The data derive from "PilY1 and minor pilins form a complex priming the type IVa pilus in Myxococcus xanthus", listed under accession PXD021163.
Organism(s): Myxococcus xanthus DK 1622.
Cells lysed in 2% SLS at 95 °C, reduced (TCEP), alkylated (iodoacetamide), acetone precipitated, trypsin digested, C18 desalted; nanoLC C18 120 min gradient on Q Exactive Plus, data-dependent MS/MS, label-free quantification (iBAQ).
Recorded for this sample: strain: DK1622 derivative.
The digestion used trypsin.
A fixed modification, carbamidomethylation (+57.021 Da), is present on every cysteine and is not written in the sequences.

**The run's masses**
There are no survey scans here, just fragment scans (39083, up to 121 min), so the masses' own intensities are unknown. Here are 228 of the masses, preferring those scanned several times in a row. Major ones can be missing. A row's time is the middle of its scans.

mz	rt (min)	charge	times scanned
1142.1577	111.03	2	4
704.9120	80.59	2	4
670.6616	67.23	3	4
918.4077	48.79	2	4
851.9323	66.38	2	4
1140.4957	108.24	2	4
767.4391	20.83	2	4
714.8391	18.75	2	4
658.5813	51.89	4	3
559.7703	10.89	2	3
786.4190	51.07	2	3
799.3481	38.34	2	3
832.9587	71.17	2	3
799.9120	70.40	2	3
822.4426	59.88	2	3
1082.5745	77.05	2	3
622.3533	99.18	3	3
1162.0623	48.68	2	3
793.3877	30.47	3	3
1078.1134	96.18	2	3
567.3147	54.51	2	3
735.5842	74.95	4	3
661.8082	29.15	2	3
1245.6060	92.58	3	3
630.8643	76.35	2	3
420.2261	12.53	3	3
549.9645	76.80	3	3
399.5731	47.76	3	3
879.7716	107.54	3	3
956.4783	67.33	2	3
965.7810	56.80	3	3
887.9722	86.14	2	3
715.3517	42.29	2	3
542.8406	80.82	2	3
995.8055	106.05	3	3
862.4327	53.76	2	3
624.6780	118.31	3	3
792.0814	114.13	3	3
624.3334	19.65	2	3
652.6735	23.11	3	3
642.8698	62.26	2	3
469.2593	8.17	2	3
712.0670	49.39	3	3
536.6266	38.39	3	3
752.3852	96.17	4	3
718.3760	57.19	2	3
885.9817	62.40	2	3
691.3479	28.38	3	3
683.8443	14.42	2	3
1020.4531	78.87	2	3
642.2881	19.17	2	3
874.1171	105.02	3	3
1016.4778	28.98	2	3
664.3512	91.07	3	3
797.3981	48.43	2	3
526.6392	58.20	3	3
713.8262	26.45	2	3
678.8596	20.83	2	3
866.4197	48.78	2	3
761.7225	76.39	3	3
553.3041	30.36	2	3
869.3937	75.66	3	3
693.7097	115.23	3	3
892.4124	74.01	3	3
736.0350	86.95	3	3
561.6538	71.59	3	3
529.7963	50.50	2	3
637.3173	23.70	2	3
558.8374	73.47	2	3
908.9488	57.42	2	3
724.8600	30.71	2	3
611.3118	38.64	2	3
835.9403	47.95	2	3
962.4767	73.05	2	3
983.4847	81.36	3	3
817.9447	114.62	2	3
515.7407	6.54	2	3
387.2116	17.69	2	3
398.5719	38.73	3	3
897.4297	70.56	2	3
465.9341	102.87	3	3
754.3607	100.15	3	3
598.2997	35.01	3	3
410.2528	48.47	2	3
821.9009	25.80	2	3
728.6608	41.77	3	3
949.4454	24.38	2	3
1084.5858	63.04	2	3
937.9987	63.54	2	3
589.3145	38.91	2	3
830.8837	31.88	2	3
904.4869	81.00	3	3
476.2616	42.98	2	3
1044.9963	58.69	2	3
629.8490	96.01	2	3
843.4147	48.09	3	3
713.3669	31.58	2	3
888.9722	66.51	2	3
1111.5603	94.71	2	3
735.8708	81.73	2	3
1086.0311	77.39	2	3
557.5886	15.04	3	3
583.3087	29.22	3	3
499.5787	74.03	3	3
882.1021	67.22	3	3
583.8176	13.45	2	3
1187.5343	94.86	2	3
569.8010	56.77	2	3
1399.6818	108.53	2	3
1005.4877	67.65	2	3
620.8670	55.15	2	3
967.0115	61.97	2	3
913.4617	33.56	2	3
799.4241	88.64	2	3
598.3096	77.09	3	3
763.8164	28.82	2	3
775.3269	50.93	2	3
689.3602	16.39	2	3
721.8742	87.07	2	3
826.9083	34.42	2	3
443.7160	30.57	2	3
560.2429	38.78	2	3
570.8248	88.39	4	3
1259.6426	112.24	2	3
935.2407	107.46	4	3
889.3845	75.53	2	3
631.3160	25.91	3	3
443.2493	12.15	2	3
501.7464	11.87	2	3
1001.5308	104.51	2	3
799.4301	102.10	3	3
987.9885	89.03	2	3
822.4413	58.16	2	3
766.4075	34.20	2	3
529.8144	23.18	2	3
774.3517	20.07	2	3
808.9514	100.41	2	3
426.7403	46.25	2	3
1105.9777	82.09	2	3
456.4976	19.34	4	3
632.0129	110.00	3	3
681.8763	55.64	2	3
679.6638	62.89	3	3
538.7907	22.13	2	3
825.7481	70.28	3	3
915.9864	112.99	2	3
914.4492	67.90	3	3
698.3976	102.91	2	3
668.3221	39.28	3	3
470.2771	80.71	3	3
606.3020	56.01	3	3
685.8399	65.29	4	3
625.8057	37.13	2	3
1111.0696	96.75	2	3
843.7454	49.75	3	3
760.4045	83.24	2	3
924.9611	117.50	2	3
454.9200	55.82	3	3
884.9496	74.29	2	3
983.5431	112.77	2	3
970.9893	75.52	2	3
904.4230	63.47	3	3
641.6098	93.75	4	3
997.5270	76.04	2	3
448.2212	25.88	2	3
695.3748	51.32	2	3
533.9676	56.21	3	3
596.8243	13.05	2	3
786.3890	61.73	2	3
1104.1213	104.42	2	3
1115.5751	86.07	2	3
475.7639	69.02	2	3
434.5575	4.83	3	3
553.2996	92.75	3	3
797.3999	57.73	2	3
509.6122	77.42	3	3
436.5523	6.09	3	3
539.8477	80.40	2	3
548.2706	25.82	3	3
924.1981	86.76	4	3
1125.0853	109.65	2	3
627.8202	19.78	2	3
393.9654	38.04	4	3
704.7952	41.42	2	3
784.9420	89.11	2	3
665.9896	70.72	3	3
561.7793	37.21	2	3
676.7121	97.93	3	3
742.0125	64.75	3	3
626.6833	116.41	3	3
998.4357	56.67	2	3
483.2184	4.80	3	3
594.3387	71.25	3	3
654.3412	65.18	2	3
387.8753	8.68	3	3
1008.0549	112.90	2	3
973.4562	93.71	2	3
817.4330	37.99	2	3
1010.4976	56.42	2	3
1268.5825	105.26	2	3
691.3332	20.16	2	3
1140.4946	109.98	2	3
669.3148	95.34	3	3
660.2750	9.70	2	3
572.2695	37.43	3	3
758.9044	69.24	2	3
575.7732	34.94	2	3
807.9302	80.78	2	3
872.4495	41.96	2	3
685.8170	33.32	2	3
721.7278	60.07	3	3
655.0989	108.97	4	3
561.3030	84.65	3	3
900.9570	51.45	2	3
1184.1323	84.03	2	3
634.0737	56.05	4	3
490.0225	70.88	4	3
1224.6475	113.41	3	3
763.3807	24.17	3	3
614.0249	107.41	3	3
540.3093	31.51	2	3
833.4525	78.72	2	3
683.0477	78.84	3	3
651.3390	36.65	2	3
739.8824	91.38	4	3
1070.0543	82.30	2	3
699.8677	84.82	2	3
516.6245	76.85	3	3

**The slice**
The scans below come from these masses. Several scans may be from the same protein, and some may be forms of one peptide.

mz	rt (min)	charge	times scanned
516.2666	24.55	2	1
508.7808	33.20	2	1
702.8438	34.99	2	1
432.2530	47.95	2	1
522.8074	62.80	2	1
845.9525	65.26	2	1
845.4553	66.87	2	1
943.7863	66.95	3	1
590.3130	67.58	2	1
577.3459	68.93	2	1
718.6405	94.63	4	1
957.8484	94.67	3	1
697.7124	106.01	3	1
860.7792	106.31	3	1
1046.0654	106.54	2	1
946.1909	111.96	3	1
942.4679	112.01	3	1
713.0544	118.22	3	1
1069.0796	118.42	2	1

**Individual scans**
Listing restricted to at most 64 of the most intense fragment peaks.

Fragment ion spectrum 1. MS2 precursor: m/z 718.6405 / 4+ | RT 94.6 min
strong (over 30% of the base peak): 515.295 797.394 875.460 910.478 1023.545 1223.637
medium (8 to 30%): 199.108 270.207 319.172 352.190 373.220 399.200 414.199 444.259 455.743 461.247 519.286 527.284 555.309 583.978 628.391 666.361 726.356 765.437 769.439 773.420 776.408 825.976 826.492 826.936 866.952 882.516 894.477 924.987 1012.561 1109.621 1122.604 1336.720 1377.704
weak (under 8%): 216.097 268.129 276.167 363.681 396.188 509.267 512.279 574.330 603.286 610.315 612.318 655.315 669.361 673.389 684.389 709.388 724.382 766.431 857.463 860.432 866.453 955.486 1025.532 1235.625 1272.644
Peptide call: IHADAFAALLVPTSQLTVEEHLAAPTR, 0.99
Ion assignments: 875.460 -> y16^2, 797.394 -> b8, 910.478 -> b9, 1223.637 -> y11, 515.295 -> y5, 1122.604 -> y10, 373.220 -> y3, 726.356 -> b7, 455.743 -> b9^2, 583.978 -> y16^3, 399.200 -> b8^2, 776.408 -> y14^2, 765.437 -> y7, 414.199 -> int. PTSQ, 444.259 -> y4, 894.477 -> y8, 1336.720 -> y12, 527.284 -> int. PTSQL, 924.987 -> y17^2, 826.936 -> y15^2, 199.108 -> int. PT, 866.952 -> y16-H2O^2 13C, 866.453 -> y16-H2O^2, 655.315 -> b6, 512.279 -> b10^2, 612.318 -> y11^2, 724.382 -> y13-NH3^2, 216.097 -> int. SQ, 363.681 -> b7^2, 276.167 -> y2

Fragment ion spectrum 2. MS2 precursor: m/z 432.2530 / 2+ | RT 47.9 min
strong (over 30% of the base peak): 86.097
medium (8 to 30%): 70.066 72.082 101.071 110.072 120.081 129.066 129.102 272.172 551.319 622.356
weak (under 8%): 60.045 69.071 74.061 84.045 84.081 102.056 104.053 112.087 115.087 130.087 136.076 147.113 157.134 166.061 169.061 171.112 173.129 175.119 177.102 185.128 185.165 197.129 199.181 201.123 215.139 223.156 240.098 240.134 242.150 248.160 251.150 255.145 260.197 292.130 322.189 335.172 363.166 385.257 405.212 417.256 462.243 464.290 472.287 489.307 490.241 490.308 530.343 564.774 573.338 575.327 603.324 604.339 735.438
Peptide call: GALASGFLK, 0.99
Ion assignments: 86.097 -> imm L/I, 120.081 -> imm F, 622.356 -> y6, 101.071 -> a2, 129.102 -> y1-H2O, 129.066 -> b2, 551.319 -> y5, 147.113 -> y1, 84.081 -> imm K-NH3, 157.134 -> int. AL-CO, 242.150 -> b3, 260.197 -> y2, 185.128 -> int. AL, 292.130 -> int. SGF, 735.438 -> y7, 130.087 -> y1-NH3, 464.290 -> y4, 363.166 -> int. ASGF, 60.045 -> imm S, 405.212 -> int. SGFL

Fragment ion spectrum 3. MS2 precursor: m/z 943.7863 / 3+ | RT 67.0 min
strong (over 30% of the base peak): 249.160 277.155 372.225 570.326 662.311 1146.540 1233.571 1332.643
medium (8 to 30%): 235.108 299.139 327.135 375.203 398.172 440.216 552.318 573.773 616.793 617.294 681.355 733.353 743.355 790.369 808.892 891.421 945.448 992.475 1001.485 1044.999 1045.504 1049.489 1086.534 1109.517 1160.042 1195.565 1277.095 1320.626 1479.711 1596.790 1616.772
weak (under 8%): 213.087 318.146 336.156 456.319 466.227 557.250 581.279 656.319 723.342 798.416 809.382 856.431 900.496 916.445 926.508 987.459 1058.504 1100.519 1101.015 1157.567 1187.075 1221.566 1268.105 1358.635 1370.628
Peptide call: IYYATESLGSGAHFVSPGTTGAPCMVR, 0.99
Ion assignments: 249.160 -> a2, 277.155 -> b2, 1146.540 -> y11, 1233.571 -> y12, 662.311 -> y5, 1332.643 -> y13, 790.369 -> y7, 1277.095 -> y25^2, 1479.711 -> y14, 440.216 -> b3, 1045.504 -> y21^2 13C, 1160.042 -> y23^2, 1195.565 -> y24^2, 1109.517 -> y22^2, 617.294 -> y12^2, 891.421 -> y8, 1044.999 -> y21^2, 1049.489 -> y10, 573.773 -> y11^2, 1001.485 -> y20^2, 808.892 -> y15^2, 299.139 -> int. YY-CO, 992.475 -> y9, 1616.772 -> y15, 235.108 -> int. YA, 327.135 -> int. YY, 733.353 -> y6, 398.172 -> int. YYA, 1596.790 -> b15, 723.342 -> b6-H2O, 318.146 -> int. YAT-H2O, 1268.105 -> y25-H2O^2, 336.156 -> int. YAT, 1358.635 -> y26^2, 916.445 -> y18^2, 1101.015 -> y22-NH3^2, 1100.519 -> y22-H2O^2

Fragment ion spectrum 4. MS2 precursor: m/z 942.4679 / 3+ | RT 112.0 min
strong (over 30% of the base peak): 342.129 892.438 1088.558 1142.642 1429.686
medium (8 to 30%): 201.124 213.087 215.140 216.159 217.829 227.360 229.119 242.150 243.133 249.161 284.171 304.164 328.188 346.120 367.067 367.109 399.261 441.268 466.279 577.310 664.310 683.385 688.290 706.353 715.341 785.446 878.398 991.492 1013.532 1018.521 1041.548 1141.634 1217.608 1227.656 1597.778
Peptide call: LDVLVCNAGVWPAPDEPVWEMSLAR isolated at M+1, 0.99
Ion assignments: 1429.686 -> y12, 1088.558 -> y9, 342.129 -> int. PDE, 892.438 -> y7, 991.492 -> y8, 328.188 -> b3, 213.087 -> int. PD, 1597.778 -> y14, 715.341 -> y12^2, 1217.608 -> y10, 706.353 -> y6, 1041.548 -> b10, 577.310 -> y5, 201.124 -> a2, 229.119 -> b2, 441.268 -> b4, 346.120 -> int. CNA

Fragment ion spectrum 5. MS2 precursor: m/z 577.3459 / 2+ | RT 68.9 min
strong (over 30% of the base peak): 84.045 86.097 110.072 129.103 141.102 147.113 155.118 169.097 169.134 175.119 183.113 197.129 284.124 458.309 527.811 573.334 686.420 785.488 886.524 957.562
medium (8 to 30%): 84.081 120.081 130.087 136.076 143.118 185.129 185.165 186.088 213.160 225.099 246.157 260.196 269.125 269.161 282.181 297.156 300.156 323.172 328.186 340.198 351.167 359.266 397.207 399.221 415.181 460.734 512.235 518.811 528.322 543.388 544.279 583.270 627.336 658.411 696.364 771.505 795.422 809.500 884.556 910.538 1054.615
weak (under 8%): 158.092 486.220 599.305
Peptide call: VPADLDAIVLK, 0.99
Ion assignments: 86.097 -> imm L/I, 527.811 -> y10^2, 957.562 -> y9, 169.134 -> a2, 147.113 -> y1, 197.129 -> b2, 886.524 -> y8, 129.103 -> y1-H2O, 284.124 -> int. PAD, 260.196 -> y2, 130.087 -> y1-NH3, 84.081 -> imm K-NH3, 795.422 -> b8, 359.266 -> y3, 543.388 -> y5, 658.411 -> y6, 397.207 -> int. PADL, 300.156 -> int. ADL, 512.235 -> int. PADLD, 399.221 -> int. DAIV, 771.505 -> y7, 415.181 -> int. ADLD, 518.811 -> y10-H2O^2, 1054.615 -> y10, 583.270 -> int. PADLDA

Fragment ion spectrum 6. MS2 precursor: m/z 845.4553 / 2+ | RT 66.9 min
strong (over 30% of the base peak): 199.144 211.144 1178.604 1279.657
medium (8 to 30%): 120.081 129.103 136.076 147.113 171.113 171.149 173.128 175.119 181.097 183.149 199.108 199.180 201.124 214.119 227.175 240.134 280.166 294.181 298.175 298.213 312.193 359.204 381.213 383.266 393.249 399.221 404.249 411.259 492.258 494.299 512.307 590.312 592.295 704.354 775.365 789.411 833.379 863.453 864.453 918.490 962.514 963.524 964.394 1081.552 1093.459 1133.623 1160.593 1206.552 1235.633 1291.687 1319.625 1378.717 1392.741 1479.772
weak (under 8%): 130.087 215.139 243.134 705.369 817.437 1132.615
Peptide call: LPTVTPYTLNADGSLK, 0.99
Ion assignments: 1178.604 -> y11, 1279.657 -> y12, 211.144 -> b2, 312.193 -> b3, 280.166 -> int. PTV-H2O, 129.103 -> y1-H2O, 199.108 -> int. PT, 201.124 -> int. TV, 294.181 -> b3-H2O, 399.221 -> int. PTVT, 183.149 -> a2, 147.113 -> y1, 404.249 -> y4, 298.175 -> int. PTV, 136.076 -> imm Y, 512.307 -> b5, 181.097 -> int. PT-H2O, 383.266 -> a4, 173.128 -> int. TV-CO, 590.312 -> y6, 918.490 -> y9, 411.259 -> b4, 1378.717 -> y13, 704.354 -> y7, 494.299 -> b5-H2O, 1479.772 -> y14, 171.113 -> int. PT-CO, 393.249 -> b4-H2O, 1160.593 -> y11-H2O, 1081.552 -> y10, 130.087 -> y1-NH3, 817.437 -> y8, 215.139 -> int. TL
Likely interfering peptide: VVVTGTGLVSALGTGTEK/2 at m/z 844.98, with 199.144 -> b2, 298.213 -> b3, 592.295 -> y6, 962.514 -> y10, 1132.615 -> y12

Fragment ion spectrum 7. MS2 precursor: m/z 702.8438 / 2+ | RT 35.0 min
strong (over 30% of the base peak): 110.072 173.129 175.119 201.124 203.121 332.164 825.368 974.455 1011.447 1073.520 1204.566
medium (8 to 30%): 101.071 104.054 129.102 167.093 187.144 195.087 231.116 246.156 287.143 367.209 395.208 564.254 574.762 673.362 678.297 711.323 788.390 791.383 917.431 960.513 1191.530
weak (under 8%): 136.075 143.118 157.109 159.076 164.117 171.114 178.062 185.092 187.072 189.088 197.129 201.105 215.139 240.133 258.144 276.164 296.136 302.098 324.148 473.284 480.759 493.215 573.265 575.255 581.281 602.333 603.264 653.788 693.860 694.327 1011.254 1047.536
Peptide call: TVMVGEDAEQVAR, 0.99
Ion assignments: 974.455 -> y9, 201.124 -> b2, 173.129 -> a2, 203.121 -> int. VM-CO, 1073.520 -> y10, 175.119 -> y1, 332.164 -> b3, 1204.566 -> y11, 104.054 -> imm M, 788.390 -> y7, 673.362 -> y6, 231.116 -> int. VM, 917.431 -> y8, 101.071 -> imm Q, 246.156 -> y2, 473.284 -> y4, 694.327 -> precursor-NH3^2, 143.118 -> int. VA-CO, 171.114 -> int. VA, 187.072 -> int. GE, 302.098 -> int. GED, 157.109 -> y1-H2O, 159.076 -> int. GE-CO
Likely interfering peptide: VTGHWNFATGCR/2 at m/z 703.33, with 258.144 -> b3, 564.254 -> y5, 581.281 -> b5, 711.323 -> y6, 825.368 -> y7, 1011.447 -> y8

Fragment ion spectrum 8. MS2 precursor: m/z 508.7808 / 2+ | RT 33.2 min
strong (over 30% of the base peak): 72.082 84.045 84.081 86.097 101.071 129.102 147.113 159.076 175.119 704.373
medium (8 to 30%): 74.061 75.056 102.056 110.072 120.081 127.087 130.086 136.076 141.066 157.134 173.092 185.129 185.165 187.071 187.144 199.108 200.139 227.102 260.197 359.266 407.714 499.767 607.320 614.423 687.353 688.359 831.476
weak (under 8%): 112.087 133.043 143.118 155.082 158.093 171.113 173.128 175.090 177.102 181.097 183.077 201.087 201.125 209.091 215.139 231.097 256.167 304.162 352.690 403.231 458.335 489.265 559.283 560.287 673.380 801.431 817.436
Peptide call: LAQPGFVER, 0.99
Ion assignments: 86.097 -> imm L/I, 101.071 -> imm Q, 704.373 -> y6, 72.082 -> imm V, 175.119 -> y1, 84.045 -> imm E-H2O, 120.081 -> imm F, 102.056 -> imm E, 185.129 -> b2, 157.134 -> a2, 607.320 -> y5, 407.714 -> y7-H2O^2, 687.353 -> y6-NH3, 352.690 -> y6^2, 403.231 -> y3, 112.087 -> imm R-NH3, 304.162 -> y2, 158.093 -> y1-NH3

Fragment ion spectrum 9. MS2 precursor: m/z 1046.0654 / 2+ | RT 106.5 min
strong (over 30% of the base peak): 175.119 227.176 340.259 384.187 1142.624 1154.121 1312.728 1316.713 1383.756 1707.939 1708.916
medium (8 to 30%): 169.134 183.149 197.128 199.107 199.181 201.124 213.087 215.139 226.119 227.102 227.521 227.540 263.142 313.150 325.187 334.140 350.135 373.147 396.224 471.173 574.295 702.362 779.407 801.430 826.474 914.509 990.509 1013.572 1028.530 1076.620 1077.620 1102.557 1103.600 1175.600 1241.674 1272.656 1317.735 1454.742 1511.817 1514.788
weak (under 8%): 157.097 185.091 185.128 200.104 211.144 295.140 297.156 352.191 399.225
Peptide call: SPQAPVQAAVEVLVQAEQAR, 0.99
Ion assignments: 1707.939 -> y16, 384.187 -> b4, 1383.756 -> y13, 1142.624 -> y10, 1312.728 -> y12, 175.119 -> y1, 914.509 -> y8, 325.187 -> int. PVQ, 1013.572 -> y9, 1511.817 -> y14, 1241.674 -> y11, 197.128 -> int. PV, 313.150 -> b3, 396.224 -> int. QAPV, 801.430 -> y7, 574.295 -> y5, 169.134 -> int. PV-CO, 226.119 -> int. PQ, 702.362 -> y6, 779.407 -> b8, 200.104 -> int. QA, 399.225 -> int. AVEV, 157.097 -> a2, 295.140 -> b3-H2O, 297.156 -> int. PQA, 185.091 -> b2

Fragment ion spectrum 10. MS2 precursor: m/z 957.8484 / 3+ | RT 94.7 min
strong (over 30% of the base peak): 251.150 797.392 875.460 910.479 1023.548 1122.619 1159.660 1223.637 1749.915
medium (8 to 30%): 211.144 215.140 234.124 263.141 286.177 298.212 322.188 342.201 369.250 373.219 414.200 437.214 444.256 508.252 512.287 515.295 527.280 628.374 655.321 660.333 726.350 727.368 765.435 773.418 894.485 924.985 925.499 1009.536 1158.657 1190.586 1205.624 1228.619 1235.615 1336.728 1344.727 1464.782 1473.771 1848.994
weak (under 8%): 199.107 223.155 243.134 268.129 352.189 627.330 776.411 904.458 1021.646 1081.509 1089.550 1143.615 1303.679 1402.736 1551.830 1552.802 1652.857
Same neutral mass as scan 1, in a different charge state and at about the same time. The peaks in common include that scan's y5, y7, y8, y11, y12, y14^2, y16^2 and y17^2.
Peptide call: IHADAFAALLVPTSQLTVEEHLAAPTR, 0.99
Ion assignments: 1749.915 -> y16, 910.479 -> b9, 1023.548 -> b10, 1122.619 -> b11, 875.460 -> y16^2, 797.392 -> b8, 251.150 -> b2, 1223.637 -> y11, 373.219 -> y3, 515.295 -> y5, 655.321 -> b6, 726.350 -> b7, 1336.728 -> y12, 765.435 -> y7, 414.200 -> int. PTSQ, 444.256 -> y4, 322.188 -> b3, 924.985 -> y17^2, 508.252 -> b5, 894.485 -> y8, 628.374 -> y6, 298.212 -> int. ALL, 437.214 -> b4, 369.250 -> int. AALL, 512.287 -> b10^2, 215.140 -> int. LT, 1464.782 -> y13, 1205.624 -> y11-H2O, 527.280 -> int. PTSQL, 223.155 -> a2, 1551.830 -> y14, 1652.857 -> y15, 776.411 -> y14^2, 199.107 -> int. PT

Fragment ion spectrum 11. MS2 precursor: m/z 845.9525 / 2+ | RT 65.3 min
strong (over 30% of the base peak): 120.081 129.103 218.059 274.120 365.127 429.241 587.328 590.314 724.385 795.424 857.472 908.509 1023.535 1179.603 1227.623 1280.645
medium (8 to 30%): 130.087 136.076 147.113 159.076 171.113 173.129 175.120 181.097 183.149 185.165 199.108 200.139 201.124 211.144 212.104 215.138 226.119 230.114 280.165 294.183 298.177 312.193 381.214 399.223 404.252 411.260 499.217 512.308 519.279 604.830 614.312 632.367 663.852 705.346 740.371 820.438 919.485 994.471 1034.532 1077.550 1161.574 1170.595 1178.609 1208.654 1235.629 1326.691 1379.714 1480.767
Relative to scan 6, this peptide measures about 0.99 Da heavier. Recurring here: that scan's b2, b3, b4, b5, y1, y4 and y6. Shifted by that mass: that scan's y7 to 705.346, y9 to 919.485, y11 to 1179.603, y12 to 1280.645, y13 to 1379.714.
Peptide call: LPTVTPYTLN(deam)ADGSLK, 0.99
Ion assignments: 129.103 -> y1-H2O, 1179.603 -> y11, 590.314 -> y6, 1280.645 -> y12, 136.076 -> imm Y, 147.113 -> y1, 280.165 -> int. PTV-H2O, 183.149 -> a2, 211.144 -> b2, 312.193 -> b3, 404.252 -> y4, 294.183 -> b3-H2O, 519.279 -> y5, 399.223 -> int. PTVT, 705.346 -> y7, 298.177 -> int. PTV, 130.087 -> y1-NH3, 411.260 -> b4, 512.308 -> b5, 919.485 -> y9, 1480.767 -> y14, 1161.574 -> y11-H2O, 1379.714 -> y13

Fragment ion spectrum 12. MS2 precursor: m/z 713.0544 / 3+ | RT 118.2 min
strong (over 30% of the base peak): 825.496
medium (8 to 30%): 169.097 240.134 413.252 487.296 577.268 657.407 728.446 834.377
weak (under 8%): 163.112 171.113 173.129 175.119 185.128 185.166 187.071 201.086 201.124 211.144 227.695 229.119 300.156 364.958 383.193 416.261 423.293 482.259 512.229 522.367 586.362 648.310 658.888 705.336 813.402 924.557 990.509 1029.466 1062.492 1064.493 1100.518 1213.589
Peptide call: ADLTVEADVDALVPAAVAALGR, 0.99
Ion assignments: 825.496 -> y9, 413.252 -> y9^2, 657.407 -> y7, 487.296 -> y5, 728.446 -> y8, 240.134 -> int. PAA, 169.097 -> int. PA, 187.071 -> b2, 482.259 -> b5-H2O, 300.156 -> b3, 175.119 -> y1, 416.261 -> y4, 1100.518 -> b11, 229.119 -> int. DL, 1213.589 -> b12, 201.124 -> int. TV, 173.129 -> int. TV-CO, 1029.466 -> b10, 586.362 -> y6, 924.557 -> y10, 383.193 -> b4-H2O, 171.113 -> int. AV, 185.128 -> int. AL, 201.086 -> int. EA

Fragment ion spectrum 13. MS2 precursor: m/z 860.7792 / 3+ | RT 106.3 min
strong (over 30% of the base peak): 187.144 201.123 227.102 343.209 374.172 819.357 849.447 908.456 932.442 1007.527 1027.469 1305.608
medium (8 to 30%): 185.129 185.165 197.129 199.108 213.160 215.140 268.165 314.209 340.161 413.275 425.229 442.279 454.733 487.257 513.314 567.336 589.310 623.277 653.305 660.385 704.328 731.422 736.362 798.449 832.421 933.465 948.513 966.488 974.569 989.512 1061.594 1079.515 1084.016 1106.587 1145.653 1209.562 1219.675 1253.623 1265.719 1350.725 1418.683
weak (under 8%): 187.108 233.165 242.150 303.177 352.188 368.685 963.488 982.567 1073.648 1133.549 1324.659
Peptide call: TIPQNPGELLVLPEFIN(deam)DNAQTR, 0.90
Ion assignments: 1305.608 -> y11, 819.357 -> y7, 187.144 -> a2, 374.172 -> int. PEF, 932.442 -> y8, 653.305 -> y11^2, 1079.515 -> y9, 704.328 -> y6, 589.310 -> y5, 215.140 -> b2, 623.277 -> int. PQNPGE, 487.257 -> int. LPEF, 340.161 -> int. PQN, 197.129 -> b2-H2O, 933.465 -> b9-NH3, 1418.683 -> y12

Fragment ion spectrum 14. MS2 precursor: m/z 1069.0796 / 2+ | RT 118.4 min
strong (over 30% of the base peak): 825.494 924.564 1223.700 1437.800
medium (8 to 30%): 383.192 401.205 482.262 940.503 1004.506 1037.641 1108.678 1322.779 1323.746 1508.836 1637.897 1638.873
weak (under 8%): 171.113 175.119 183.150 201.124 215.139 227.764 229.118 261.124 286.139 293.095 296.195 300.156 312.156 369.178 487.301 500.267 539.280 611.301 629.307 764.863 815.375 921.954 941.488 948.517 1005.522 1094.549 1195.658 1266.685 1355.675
Same neutral mass as scan 12, in a different charge state and at about the same time. The peaks in common include that scan's b3, y1, y5, y9 and y10.
Peptide call: ADLTVEADVDALVPAAVAALGR, 0.99
Ion assignments: 825.494 -> y9, 1223.700 -> y13, 924.564 -> y10, 1437.800 -> y15, 383.192 -> b4-H2O, 1637.897 -> y17, 1037.641 -> y11, 1108.678 -> y12, 1322.779 -> y14, 1508.836 -> y16, 482.262 -> b5-H2O, 401.205 -> b4, 175.119 -> y1, 629.307 -> b6, 215.139 -> int. LT, 286.139 -> int. ADV, 815.375 -> b8, 611.301 -> b6-H2O, 487.301 -> y5, 201.124 -> int. TV, 500.267 -> b5, 300.156 -> b3, 229.118 -> int. DL, 171.113 -> int. AV

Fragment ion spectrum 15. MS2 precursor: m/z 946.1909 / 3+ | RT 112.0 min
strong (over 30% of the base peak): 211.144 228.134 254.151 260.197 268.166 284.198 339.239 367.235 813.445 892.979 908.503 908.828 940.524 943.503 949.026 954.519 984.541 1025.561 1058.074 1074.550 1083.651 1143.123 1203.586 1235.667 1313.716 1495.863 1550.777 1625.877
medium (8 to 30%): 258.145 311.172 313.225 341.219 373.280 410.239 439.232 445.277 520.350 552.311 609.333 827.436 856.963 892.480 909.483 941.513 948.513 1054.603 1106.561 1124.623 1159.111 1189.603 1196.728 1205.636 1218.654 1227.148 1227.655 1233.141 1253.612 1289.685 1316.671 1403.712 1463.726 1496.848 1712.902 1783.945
Peptide call: LPGVGQGLFAIASPPGRPGTQWEFLLK, 0.99
Ion assignments: 1235.667 -> y23^2, 813.445 -> y14^2, 339.239 -> a4, 260.197 -> y2, 940.524 -> b10, 254.151 -> int. PGV, 1143.123 -> y21^2, 1313.716 -> y25^2, 268.166 -> b3, 984.541 -> y18^2, 1625.877 -> y14, 211.144 -> b2, 949.026 -> y17^2, 1058.074 -> y19^2, 892.979 -> y16^2 13C, 367.235 -> b4, 1218.654 -> y10, 520.350 -> y4, 892.480 -> y16^2, 609.333 -> b7, 856.963 -> y15^2, 1783.945 -> y16, 373.280 -> y3, 1159.111 -> b23^2, 311.172 -> int. PGVG, 1227.655 -> y23-NH3^2 13C, 439.232 -> int. PGVGQ, 1712.902 -> y15, 552.311 -> b6, 1227.148 -> y23-NH3^2
Likely interfering peptide: AVGIFSLEMPADQLLMR/2 at m/z 945.99, with 228.134 -> b3, 341.219 -> b4, 943.503 -> y8, 1074.550 -> y9, 1203.586 -> y10, 1316.671 -> y11, 1403.712 -> y12, 1550.777 -> y13

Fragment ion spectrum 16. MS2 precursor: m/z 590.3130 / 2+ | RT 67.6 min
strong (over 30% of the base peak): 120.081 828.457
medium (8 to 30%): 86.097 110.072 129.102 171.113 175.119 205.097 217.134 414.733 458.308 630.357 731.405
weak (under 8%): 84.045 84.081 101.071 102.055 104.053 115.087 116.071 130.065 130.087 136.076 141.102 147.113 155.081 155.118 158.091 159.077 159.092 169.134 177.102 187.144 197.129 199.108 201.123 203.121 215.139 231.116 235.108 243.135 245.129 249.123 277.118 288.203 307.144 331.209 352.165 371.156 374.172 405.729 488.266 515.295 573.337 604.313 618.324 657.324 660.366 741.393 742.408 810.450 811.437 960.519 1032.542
Peptide call: FGFPTGDAVLR, 0.99
Ion assignments: 120.081 -> imm F, 828.457 -> y8, 86.097 -> imm L/I, 414.733 -> y8^2, 731.405 -> y7, 630.357 -> y6, 205.097 -> b2, 175.119 -> y1, 458.308 -> y4, 217.134 -> int. FP-CO, 171.113 -> int. AV, 199.108 -> int. PT, 177.102 -> a2, 245.129 -> int. FP, 1032.542 -> y10, 810.450 -> y8-H2O, 573.337 -> y5, 488.266 -> y9^2, 352.165 -> b3, 371.156 -> int. PTGD, 811.437 -> y8-NH3, 405.729 -> y8-H2O^2, 288.203 -> y2, 158.091 -> y1-NH3, 159.077 -> int. TG

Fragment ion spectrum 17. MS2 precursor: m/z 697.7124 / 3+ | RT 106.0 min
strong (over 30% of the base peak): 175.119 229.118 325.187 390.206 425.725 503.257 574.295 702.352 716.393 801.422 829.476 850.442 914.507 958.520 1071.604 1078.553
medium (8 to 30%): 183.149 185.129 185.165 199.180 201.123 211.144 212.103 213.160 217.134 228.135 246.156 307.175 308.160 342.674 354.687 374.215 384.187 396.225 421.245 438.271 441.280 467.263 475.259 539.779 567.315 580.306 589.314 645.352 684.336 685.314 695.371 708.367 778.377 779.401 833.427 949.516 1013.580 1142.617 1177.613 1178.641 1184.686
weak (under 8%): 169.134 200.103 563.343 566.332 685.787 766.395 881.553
Same neutral mass as scan 9, in a different charge state. Recurring here: scan 9's b8, y1, y5, y6, y7, y8, y9 and y10.
Peptide call: SPQAPVQAAVEVLVQAEQAR, 0.90; alternatively PSQAPVQAAVEVLVQAEQAR, 0.10
Ion assignments, taking the likeliest candidate: 702.352 -> y6, 801.422 -> y7, 574.295 -> y5, 914.507 -> y8, 1078.553 -> b11, 850.442 -> b9, 325.187 -> int. PVQ, 175.119 -> y1, 503.257 -> y4, 229.118 -> int. VE, 1013.580 -> y9, 779.401 -> b8, 374.215 -> y3, 384.187 -> b4, 1142.617 -> y10, 1177.613 -> b12, 949.516 -> b10, 185.165 -> int. VL-CO, 708.367 -> b7, 246.156 -> y2, 213.160 -> int. VL, 342.674 -> y6-H2O^2, 201.123 -> int. VE-CO, 684.336 -> y6-H2O, 228.135 -> int. VQ, 580.306 -> b6, 396.225 -> int. QAPV, 467.263 -> int. PVQAA, 200.103 -> int. QA, 566.332 -> int. PVQAAV

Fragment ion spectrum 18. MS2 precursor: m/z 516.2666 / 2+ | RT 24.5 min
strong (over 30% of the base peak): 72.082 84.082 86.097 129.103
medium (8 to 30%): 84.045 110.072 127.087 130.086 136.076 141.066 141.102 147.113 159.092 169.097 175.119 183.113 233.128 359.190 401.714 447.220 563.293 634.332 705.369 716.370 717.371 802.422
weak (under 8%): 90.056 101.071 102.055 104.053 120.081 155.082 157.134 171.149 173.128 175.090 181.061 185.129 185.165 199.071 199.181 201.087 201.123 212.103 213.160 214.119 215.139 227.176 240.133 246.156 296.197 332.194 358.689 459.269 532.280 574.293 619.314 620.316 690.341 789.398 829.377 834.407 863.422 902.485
Peptide call: GTAPAAGFSPR, 0.90
Ion assignments: 175.119 -> y1, 634.332 -> y6, 401.714 -> y8^2, 802.422 -> y8, 705.369 -> y7, 141.066 -> b2-H2O, 563.293 -> y5, 212.103 -> b3-H2O, 120.081 -> imm F

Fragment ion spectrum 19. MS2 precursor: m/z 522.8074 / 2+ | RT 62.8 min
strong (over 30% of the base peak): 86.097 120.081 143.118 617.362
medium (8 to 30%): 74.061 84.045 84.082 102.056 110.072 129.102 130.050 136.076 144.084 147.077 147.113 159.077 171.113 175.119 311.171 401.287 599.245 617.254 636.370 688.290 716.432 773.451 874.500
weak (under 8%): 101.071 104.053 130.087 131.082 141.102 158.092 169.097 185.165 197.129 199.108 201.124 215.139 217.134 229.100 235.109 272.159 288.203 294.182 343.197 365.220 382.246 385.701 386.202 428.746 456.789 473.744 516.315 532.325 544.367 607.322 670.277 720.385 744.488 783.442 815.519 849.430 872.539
Peptide call: GLTGVTDILR, 0.99
Ion assignments: 86.097 -> imm L/I, 143.118 -> a2, 617.362 -> y5, 773.451 -> y7, 171.113 -> b2, 175.119 -> y1, 874.500 -> y8, 74.061 -> imm T, 401.287 -> y3, 716.432 -> y6, 159.077 -> int. TG, 311.171 -> b4-H2O, 215.139 -> int. LT, 516.315 -> y4, 272.159 -> b3, 158.092 -> y1-NH3, 428.746 -> y8-H2O^2, 201.124 -> int. VT, 288.203 -> y2, 131.082 -> int. TG-CO, 197.129 -> int. LT-H2O

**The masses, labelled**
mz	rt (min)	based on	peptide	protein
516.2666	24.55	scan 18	GTAPAAGFSPR	YdhG-like domain-containing protein (Q1D9G5)
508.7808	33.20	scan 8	LAQPGFVER	NAD dependent epimerase/dehydratase family protein (Q1D480)
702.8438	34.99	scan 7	TVMVGEDAEQVAR	pkn7
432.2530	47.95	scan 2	GALASGFLK	NAD dependent epimerase/dehydratase family protein (Q1D480)
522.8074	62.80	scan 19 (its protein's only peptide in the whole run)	GLTGVTDILR	Uncharacterized protein (Q1D8Z0) (rests on one peptide)
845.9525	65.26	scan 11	LPTVTPYTLN(deam)ADGSLK	Lipoprotein (Q1DBN2)
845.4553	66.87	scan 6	LPTVTPYTLNADGSLK	Lipoprotein (Q1DBN2)
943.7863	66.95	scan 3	IYYATESLGSGAHFVSPGTTGAPCMVR	Lipoprotein (Q1DBN2)
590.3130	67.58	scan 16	FGFPTGDAVLR	Diguanylate cyclase (Q1D1H6)
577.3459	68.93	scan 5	VPADLDAIVLK	pkn7
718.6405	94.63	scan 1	IHADAFAALLVPTSQLTVEEHLAAPTR	Diguanylate cyclase (Q1D1H6)
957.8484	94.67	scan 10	IHADAFAALLVPTSQLTVEEHLAAPTR	Diguanylate cyclase (Q1D1H6)
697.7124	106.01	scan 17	SPQAPVQAAVEVLVQAEQAR	Diguanylate cyclase (Q1D1H6)
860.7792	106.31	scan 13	TIPQNPGELLVLPEFIN(deam)DNAQTR	Lipoprotein (Q1DBN2)
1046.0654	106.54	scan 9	SPQAPVQAAVEVLVQAEQAR	Diguanylate cyclase (Q1D1H6)
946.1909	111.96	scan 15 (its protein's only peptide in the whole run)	LPGVGQGLFAIASPPGRPGTQWEFLLK	Oxidoreductase, NAD-binding (Q1DEA4) (rests on one peptide)
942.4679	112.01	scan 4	LDVLVCNAGVWPAPDEPVWEMSLAR isolated at M+1	NAD dependent epimerase/dehydratase family protein (Q1D480)
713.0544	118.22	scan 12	ADLTVEADVDALVPAAVAALGR	NAD dependent epimerase/dehydratase family protein (Q1D480)
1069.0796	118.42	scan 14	ADLTVEADVDALVPAAVAALGR	NAD dependent epimerase/dehydratase family protein (Q1D480)

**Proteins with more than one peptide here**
- Scans 1, 9, 10, 16 and 17: 3 peptides of Diguanylate cyclase (MXAN_5347, Q1D1H6). These scans cover residues 24-43, 99-109 and 127-153 of its 234 residues.
- Scans 2, 4, 8, 12 and 14: 4 peptides of NAD dependent epimerase/dehydratase family protein (MXAN_4370, Q1D480). These scans cover residues 59-105, 159-167 and 199-207 of its 258 residues.
- Scans 3, 6, 11 and 13: 3 peptides of Lipoprotein (MXAN_1689, Q1DBN2). These scans cover residues 96-111, 244-270 and 372-394 of its 422 residues.
- Scans 5 and 7: 2 peptides of Serine/threonine protein kinase Pkn7 (pkn7, Q1D8A2). These scans cover residues 250-260 and 666-678 of its 779 residues.